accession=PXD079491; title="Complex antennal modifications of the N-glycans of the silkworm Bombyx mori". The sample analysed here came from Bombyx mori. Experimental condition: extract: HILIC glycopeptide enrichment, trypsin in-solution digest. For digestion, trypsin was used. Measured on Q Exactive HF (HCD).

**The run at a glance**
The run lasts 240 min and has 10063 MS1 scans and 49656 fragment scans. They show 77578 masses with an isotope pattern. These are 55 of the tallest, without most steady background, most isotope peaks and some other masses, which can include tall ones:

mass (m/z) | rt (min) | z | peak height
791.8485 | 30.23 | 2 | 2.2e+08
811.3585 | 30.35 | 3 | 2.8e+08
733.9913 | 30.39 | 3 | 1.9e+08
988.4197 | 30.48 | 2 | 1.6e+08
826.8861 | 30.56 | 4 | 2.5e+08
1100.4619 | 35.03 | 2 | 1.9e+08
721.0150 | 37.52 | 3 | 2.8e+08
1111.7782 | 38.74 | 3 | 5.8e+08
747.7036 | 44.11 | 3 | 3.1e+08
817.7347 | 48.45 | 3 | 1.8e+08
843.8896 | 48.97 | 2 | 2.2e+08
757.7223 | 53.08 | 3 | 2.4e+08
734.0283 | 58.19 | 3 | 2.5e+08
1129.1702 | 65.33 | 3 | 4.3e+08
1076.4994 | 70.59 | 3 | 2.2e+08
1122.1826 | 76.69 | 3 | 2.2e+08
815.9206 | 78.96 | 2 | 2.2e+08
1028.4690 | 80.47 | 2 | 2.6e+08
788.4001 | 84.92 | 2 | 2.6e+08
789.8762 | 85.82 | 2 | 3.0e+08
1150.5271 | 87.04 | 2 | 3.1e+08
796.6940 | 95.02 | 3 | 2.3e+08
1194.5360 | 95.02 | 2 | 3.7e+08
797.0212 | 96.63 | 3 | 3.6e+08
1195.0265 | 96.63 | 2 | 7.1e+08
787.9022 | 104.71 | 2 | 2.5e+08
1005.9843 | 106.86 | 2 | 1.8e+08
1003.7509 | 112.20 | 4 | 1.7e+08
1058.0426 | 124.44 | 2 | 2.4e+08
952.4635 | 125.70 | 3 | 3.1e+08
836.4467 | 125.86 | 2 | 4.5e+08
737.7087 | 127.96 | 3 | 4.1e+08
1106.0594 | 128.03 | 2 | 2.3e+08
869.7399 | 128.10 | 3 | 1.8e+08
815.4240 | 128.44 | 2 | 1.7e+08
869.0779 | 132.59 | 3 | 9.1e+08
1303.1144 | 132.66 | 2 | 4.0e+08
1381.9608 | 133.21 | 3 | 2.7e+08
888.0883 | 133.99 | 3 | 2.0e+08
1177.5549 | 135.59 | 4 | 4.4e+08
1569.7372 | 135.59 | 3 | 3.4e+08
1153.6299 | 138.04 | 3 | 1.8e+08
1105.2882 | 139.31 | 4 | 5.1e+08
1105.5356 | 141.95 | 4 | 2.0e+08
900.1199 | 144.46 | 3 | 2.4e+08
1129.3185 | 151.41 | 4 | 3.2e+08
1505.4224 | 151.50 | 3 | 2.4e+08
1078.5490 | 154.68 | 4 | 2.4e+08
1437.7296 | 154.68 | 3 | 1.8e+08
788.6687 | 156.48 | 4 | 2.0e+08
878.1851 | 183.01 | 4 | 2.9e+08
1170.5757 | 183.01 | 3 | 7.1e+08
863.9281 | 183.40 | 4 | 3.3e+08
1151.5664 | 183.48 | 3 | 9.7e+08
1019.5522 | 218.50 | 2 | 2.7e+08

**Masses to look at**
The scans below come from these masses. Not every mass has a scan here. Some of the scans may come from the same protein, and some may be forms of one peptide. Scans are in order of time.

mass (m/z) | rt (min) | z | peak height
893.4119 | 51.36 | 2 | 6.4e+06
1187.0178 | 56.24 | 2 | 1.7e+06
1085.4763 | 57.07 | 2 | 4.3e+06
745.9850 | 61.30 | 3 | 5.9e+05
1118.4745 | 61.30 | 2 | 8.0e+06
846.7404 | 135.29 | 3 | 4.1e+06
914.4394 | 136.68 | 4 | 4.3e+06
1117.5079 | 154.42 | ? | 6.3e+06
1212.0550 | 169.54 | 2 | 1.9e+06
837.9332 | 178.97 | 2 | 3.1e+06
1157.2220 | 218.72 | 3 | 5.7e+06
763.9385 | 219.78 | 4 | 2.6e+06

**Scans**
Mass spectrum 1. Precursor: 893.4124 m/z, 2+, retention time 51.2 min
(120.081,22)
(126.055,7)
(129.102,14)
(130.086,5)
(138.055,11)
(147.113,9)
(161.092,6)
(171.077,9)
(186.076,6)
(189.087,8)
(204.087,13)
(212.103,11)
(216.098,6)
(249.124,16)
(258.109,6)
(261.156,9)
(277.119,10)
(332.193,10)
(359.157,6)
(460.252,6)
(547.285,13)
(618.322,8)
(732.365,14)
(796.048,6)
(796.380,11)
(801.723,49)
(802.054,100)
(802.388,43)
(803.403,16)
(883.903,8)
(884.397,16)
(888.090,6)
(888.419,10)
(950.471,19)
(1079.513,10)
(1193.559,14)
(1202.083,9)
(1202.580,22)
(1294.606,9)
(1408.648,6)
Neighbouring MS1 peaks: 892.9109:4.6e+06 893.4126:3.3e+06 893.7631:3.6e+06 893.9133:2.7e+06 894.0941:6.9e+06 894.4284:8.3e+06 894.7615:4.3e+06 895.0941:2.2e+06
Ions assigned: 147.113 = y1 | 261.156 = y2 | 332.193 = y3 | 460.252 = y4 | 547.285 = y5 | 618.322 = y6 | 732.365 = y7 | 803.403 = y8 | 950.471 = y9 | 1079.513 = y10 | 1193.559 = y11 | 1294.606 = y12 | 1408.648 = y13 | 189.087 = b2 | 129.102 = y1-H2O | 130.086 = y1-NH3 | 171.077 = b2-H2O | 258.109 = b3-H2O | 359.157 = b4-H2O | 161.092 = a2 | 883.903 = prec-H2O(2+) | 884.397 = prec-NH3(2+) | 120.081 = imm(F)
Likeliest peptide: STSTNTNEFANASQANK picked at isotope +1
Estimated confidence: 99%
From: Arf-GAP domain-containing protein (101746692, A0A8R1WJT7)

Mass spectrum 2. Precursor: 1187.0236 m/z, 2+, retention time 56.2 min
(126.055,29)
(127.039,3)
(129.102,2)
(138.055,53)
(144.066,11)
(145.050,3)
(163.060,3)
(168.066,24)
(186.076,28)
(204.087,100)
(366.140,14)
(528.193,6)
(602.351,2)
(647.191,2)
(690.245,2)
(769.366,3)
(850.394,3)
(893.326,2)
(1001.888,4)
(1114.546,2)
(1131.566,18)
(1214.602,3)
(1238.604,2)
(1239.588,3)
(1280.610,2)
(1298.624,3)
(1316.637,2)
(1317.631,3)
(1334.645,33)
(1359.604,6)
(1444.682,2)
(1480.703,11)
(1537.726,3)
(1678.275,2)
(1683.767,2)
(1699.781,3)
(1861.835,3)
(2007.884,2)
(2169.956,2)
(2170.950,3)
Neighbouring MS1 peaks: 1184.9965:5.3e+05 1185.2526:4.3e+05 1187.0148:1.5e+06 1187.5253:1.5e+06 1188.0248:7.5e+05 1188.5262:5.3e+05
Ions assigned: no ion series assigned
Likeliest peptide: no peptide assigned

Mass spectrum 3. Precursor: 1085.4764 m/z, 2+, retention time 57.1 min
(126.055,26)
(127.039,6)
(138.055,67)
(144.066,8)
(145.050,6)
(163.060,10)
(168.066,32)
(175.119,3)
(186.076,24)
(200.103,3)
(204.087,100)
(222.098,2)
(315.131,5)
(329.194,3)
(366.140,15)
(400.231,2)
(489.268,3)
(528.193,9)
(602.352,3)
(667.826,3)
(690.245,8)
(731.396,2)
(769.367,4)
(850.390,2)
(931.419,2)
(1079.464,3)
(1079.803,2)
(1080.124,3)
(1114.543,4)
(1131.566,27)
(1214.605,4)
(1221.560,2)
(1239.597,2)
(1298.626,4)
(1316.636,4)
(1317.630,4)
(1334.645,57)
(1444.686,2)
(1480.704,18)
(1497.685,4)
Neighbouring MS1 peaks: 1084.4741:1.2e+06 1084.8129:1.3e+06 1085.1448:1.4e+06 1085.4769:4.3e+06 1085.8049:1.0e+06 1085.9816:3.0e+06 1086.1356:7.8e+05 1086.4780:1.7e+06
Ions assigned: 489.268 = y4 | 602.352 = y5 | 731.396 = y6 | 138.055 = HexNAc fragment | 144.066 = HexNAc fragment | 168.066 = HexNAc-2H2O | 186.076 = HexNAc-H2O | 204.087 = HexNAc | 366.140 = HexHexNAc | 528.193 = Hex2HexNAc | 667.826 = Y1(2+) | 769.367 = Y2(2+) | 850.390 = Y3(2+) | 931.419 = Y4(2+) | 1131.566 = Y0 | 1334.645 = Y1 | 1480.704 = Y1+Fuc
Likeliest peptide: N(+1038.38)NTAELLDNK
Estimated confidence: 90%
From: ZP domain-containing protein (A0A8R2M7V1)

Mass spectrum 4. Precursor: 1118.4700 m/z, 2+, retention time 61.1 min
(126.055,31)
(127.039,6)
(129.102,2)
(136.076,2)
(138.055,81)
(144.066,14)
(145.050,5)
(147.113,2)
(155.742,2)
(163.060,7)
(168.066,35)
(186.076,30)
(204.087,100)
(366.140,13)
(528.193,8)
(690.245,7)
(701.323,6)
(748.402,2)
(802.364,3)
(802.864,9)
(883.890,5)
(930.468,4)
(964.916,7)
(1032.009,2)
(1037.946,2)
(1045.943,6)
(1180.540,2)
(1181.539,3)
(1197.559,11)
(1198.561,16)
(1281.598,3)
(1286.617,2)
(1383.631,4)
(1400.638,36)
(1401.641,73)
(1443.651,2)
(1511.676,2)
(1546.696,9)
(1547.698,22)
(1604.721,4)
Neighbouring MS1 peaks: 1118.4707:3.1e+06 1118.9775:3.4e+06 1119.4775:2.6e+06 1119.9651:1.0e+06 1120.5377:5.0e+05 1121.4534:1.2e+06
Ions assigned: 147.113 = y1 | 748.402 = y7 | 129.102 = y1-H2O | 138.055 = HexNAc fragment | 144.066 = HexNAc fragment | 168.066 = HexNAc-2H2O | 186.076 = HexNAc-H2O | 204.087 = HexNAc | 366.140 = HexHexNAc | 528.193 = Hex2HexNAc | 802.364 = Y2(2+) | 1197.559 = Y0 | 1400.638 = Y1 | 1546.696 = Y1+Fuc | 136.076 = imm(Y) | 1198.561 = Y0 M+1
Likeliest peptide: DGYN(+1038.38)GTC(+57.02)VLAK
Estimated confidence: 90%
From: Serine protease snake-like (A0A8R2R027)

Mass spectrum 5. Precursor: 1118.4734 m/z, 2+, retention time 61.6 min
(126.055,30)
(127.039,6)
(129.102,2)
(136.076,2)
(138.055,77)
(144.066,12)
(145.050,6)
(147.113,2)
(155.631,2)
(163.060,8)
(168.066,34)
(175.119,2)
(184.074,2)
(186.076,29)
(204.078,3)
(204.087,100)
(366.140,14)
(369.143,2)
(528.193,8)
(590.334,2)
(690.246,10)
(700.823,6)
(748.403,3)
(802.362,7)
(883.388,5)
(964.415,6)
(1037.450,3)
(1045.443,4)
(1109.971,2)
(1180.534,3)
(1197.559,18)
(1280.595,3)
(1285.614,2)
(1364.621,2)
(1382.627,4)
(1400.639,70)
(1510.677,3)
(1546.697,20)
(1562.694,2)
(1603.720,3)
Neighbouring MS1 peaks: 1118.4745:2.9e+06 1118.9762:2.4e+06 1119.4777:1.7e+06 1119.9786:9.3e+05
Ions assigned: 147.113 = y1 | 590.334 = y5 | 748.403 = y7 | 129.102 = y1-H2O | 138.055 = HexNAc fragment | 144.066 = HexNAc fragment | 168.066 = HexNAc-2H2O | 186.076 = HexNAc-H2O | 204.087 = HexNAc | 366.140 = HexHexNAc | 528.193 = Hex2HexNAc | 700.823 = Y1(2+) | 802.362 = Y2(2+) | 883.388 = Y3(2+) | 964.415 = Y4(2+) | 1045.443 = Y5(2+) | 1197.559 = Y0 | 1400.639 = Y1 | 1546.697 = Y1+Fuc | 1603.720 = Y2 | 136.076 = imm(Y)
Likeliest peptide: DGYN(+1038.38)GTC(+57.02)VLAK
Estimated confidence: 90%
From: Serine protease snake-like (A0A8R2R027)

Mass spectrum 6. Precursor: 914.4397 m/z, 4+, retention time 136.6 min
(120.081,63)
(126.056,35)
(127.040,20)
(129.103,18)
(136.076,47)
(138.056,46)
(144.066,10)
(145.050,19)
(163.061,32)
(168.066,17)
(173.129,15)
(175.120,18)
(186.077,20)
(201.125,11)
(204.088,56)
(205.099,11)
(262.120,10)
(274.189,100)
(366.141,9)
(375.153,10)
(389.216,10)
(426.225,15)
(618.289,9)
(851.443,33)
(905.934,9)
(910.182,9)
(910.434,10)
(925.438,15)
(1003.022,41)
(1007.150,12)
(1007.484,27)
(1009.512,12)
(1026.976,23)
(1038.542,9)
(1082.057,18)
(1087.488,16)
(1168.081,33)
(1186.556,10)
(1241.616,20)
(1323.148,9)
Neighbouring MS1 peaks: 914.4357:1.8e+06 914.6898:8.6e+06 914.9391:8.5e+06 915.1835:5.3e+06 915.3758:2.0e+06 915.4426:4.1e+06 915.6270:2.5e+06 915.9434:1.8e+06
Ions assigned: 175.120 = y1 | 274.189 = y2 | 389.216 = y3 | 851.443 = y7 | 426.225 = y7(2+) | 1009.512 = y9 | 1003.022 = y18(2+) | 1038.542 = y19(2+) | 1082.057 = y20(2+) | 1168.081 = y22(2+) | 1241.616 = y23(2+) | 1323.148 = y24(2+) | 1007.150 = y28(3+) | 205.099 = b2 | 262.120 = b3 | 618.289 = b7-H2O | 910.182 = prec-NH3(4+) | 173.129 = int. SI-CO | 201.125 = int. SI | 375.153 = int. SSAE | 120.081 = imm(F) | 136.076 = imm(Y) | 910.434 = prec-NH3(4+) M+1 | 1007.484 = y28(3+) M+1
Likeliest peptide: FGGSSSISSAEYFGDSAPQRPPSFSVSAPHLDDVR
Estimated confidence: 90%
From: Arf-GAP domain-containing protein (101746692, A0A8R1WJT7)

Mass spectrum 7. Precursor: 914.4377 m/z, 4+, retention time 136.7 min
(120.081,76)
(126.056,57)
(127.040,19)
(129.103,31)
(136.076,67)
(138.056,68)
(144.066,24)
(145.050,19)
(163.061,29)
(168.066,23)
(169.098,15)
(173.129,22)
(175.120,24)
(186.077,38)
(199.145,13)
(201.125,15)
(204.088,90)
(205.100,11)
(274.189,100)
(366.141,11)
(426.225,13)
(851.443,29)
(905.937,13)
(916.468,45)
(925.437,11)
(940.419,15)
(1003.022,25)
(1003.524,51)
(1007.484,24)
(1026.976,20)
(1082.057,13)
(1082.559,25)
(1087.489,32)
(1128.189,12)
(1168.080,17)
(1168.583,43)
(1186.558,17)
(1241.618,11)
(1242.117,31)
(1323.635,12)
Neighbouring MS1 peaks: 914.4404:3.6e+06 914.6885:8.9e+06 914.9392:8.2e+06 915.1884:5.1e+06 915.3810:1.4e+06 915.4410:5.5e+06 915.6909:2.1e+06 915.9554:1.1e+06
The same precursor as scan 6 and at about the same time. Shared peaks include that scan's y1, y2, y7, y7(2+), y18(2+), y20(2+), y22(2+) and y23(2+).
Ions assigned: 175.120 = y1 | 274.189 = y2 | 851.443 = y7 | 426.225 = y7(2+) | 1003.022 = y18(2+) | 1082.057 = y20(2+) | 1168.080 = y22(2+) | 1241.618 = y23(2+) | 205.100 = b2 | 120.081 = imm(F) | 136.076 = imm(Y) | 1003.524 = y18(2+) M+1 | 1082.559 = y20(2+) M+1 | 1168.583 = y22(2+) M+1 | 1242.117 = y23(2+) M+1
Likeliest peptide: FGGSSSISSAEYFGDSAPQRPPSFSVSAPHLDDVR
Estimated confidence: 90%
From: Arf-GAP domain-containing protein (101746692, A0A8R1WJT7)

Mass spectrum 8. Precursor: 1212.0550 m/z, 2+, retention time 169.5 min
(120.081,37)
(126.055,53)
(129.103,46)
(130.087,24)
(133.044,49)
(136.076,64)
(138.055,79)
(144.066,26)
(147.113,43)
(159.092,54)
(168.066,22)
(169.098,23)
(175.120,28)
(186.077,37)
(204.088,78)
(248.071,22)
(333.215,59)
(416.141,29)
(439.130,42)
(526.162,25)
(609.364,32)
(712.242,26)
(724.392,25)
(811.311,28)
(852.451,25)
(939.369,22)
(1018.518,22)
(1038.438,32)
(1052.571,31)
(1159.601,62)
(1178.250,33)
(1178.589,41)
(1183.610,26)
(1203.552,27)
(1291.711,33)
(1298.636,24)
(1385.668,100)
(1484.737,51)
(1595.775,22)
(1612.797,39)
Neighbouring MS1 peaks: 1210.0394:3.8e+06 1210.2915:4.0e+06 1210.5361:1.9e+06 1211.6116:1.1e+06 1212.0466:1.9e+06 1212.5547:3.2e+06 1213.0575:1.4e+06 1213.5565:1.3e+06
Ions assigned: 147.113 = y1 | 333.215 = y3 | 609.364 = y5 | 724.392 = y6 | 852.451 = y7 | 1052.571 = y9 | 1183.610 = y10 | 1298.636 = y11 | 1385.668 = y12 | 1484.737 = y13 | 1612.797 = y14 | 712.242 = b5 | 811.311 = b6 | 939.369 = b7 | 1038.438 = b8 | 129.103 = y1-H2O | 130.087 = y1-NH3 | 1595.775 = y14-NH3 | 416.141 = b3-H2O | 248.071 = int. SC(+57.02) | 439.130 = int. C(+57.02)YD | 526.162 = int. SC(+57.02)YD | 133.044 = imm(C(cam)) | 136.076 = imm(Y) | 159.092 = imm(W)
Likeliest peptide: WSC(+57.02)YDVQVSDMSLQDYISVK
Estimated confidence: 99%
From: Ribosomal protein S5 (RpS5, Q5UAN9)

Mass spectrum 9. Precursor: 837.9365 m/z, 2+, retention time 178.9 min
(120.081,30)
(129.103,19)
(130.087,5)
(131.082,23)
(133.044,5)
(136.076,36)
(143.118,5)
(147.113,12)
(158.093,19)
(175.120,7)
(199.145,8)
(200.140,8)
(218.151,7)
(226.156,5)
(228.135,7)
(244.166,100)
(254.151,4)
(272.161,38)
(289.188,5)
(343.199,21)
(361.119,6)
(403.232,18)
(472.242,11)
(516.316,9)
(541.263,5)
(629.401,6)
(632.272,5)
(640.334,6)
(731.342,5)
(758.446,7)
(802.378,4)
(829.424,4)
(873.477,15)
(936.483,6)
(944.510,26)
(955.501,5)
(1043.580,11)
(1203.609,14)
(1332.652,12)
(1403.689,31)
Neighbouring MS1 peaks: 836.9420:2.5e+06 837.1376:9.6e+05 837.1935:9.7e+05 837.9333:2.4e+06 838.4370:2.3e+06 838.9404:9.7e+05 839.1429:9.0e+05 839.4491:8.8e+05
Ions assigned: 147.113 = y1 | 218.151 = y2 | 289.188 = y3 | 403.232 = y4 | 516.316 = y5 | 629.401 = y6 | 758.446 = y7 | 873.477 = y8 | 944.510 = y9 | 1043.580 = y10 | 1203.609 = y11 | 1332.652 = y12 | 1403.689 = y13 | 272.161 = b2 | 343.199 = b3 | 472.242 = b4 | 632.272 = b5 | 731.342 = b6 | 802.378 = b7 | 129.103 = y1-H2O | 130.087 = y1-NH3 | 200.140 = y2-H2O | 254.151 = b2-H2O | 131.082 = a1 | 244.166 = a2 | 228.135 = int. IN | 361.119 = int. AEC(+57.02) | 133.044 = imm(C(cam))
Likeliest peptide: (+57.02)-TIAEC(+57.02)VADELINAAK
Estimated confidence: 65%
From: Ribosomal protein S5 (RpS5, Q5UAN9), if the peptide is right

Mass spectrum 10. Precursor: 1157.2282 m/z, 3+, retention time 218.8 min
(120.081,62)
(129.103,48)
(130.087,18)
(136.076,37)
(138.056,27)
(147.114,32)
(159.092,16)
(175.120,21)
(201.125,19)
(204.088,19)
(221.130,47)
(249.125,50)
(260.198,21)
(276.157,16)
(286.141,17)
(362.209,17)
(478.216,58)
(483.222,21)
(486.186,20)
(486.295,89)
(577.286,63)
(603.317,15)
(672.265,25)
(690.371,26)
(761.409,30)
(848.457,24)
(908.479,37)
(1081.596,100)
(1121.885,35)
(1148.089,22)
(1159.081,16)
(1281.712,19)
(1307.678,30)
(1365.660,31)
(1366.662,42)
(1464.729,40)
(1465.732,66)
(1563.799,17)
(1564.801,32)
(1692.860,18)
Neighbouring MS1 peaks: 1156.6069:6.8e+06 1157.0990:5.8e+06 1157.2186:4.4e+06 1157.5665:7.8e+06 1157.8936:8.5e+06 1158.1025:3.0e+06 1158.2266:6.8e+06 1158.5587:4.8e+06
Ions assigned: 147.114 = y1 | 260.198 = y2 | 486.295 = y4 | 1081.596 = y10 | 1281.712 = y12 | 486.186 = b4 | 672.265 = b5 | 129.103 = y1-H2O | 130.087 = y1-NH3 | 286.141 = int. DVA | 483.222 = int. PQAAD | 159.092 = imm(W)
Likeliest peptide: (+42.01)-AEENWNDDVAEAGSVVVETMSLPQAADIPEIK
Estimated confidence: 60%
From: Ribosomal protein S5 (RpS5, Q5UAN9), if the peptide is right
Likely co-fragmented peptide: TFLSTAQVVDDQVFAIVSDEK (2+, m/z 1156.60): 249.125 = b2 | 276.157 = y2 | 362.209 = b3 | 478.216 = y4 | 577.286 = y5 | 690.371 = y6 | 761.409 = y7 | 848.457 = b8 | 908.479 = y8 | 1365.660 = y12 | 1464.729 = y13 | 1563.799 = y14

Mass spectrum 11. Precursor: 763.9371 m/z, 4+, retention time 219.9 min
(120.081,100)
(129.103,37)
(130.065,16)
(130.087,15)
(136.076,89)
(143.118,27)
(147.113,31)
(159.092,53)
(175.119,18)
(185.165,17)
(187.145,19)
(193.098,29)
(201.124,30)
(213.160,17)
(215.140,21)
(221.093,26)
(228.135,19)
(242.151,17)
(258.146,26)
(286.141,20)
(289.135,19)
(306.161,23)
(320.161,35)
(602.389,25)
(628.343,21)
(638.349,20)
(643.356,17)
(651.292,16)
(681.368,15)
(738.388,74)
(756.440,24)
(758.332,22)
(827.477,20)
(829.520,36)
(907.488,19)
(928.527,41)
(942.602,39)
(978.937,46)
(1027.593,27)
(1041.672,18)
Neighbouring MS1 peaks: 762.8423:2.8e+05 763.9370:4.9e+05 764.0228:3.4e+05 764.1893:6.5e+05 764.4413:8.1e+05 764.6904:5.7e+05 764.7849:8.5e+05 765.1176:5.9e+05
Ions assigned: 175.119 = y1 | 643.356 = y6 | 756.440 = y7 | 827.477 = y8 | 928.527 = y9 | 1027.593 = y10 | 681.368 = b12(2+) | 738.388 = b13(2+) | 907.488 = b16(2+) | 638.349 = b17(3+) | 120.081 = imm(F)
Likeliest peptide: HAFEIIHLLTGENPLQVLVTAIINSGPR
Estimated confidence: 90%
From: Ribosomal protein S5 (RpS5, Q5UAN9)

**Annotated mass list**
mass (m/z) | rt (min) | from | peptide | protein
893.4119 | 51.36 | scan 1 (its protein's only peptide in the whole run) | STSTNTNEFANASQANK picked at isotope +1 | Arf-GAP domain-containing protein (A0A8R1WJT7) (rests on one peptide)
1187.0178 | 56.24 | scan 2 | not assigned | -
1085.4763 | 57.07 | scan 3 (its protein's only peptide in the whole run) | N(+1038.38)NTAELLDNK | ZP domain-containing protein (A0A8R2M7V1) (rests on one peptide)
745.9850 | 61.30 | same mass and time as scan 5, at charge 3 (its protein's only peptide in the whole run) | DGYN(+1038.38)GTC(+57.02)VLAK | Serine protease snake-like (A0A8R2R027) (rests on one peptide)
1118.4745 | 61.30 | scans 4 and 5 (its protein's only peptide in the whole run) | DGYN(+1038.38)GTC(+57.02)VLAK | Serine protease snake-like (A0A8R2R027) (rests on one peptide)
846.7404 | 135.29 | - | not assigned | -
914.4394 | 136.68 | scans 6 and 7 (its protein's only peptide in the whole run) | FGGSSSISSAEYFGDSAPQRPPSFSVSAPHLDDVR | Arf-GAP domain-containing protein (A0A8R1WJT7) (rests on one peptide)
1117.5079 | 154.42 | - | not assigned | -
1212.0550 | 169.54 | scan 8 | WSC(+57.02)YDVQVSDMSLQDYISVK | RpS5
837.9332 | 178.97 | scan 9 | (+57.02)-TIAEC(+57.02)VADELINAAK (uncertain) | RpS5, if the peptide is right
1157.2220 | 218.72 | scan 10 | (+42.01)-AEENWNDDVAEAGSVVVETMSLPQAADIPEIK (uncertain) | RpS5, if the peptide is right
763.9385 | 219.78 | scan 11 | HAFEIIHLLTGENPLQVLVTAIINSGPR | RpS5

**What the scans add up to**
- Scans 1, 6 and 7: 2 peptides of Arf-GAP domain-containing protein (101746692, A0A8R1WJT7). These scans cover residues 160-176 and 438-472 of its 503 residues.
- Scans 8 and 11: 2 peptides of Ribosomal protein S5 (RpS5, Q5UAN9). These scans cover residues 38-57 and 110-137 of its 219 residues. Scans 9 and 10 may belong here too.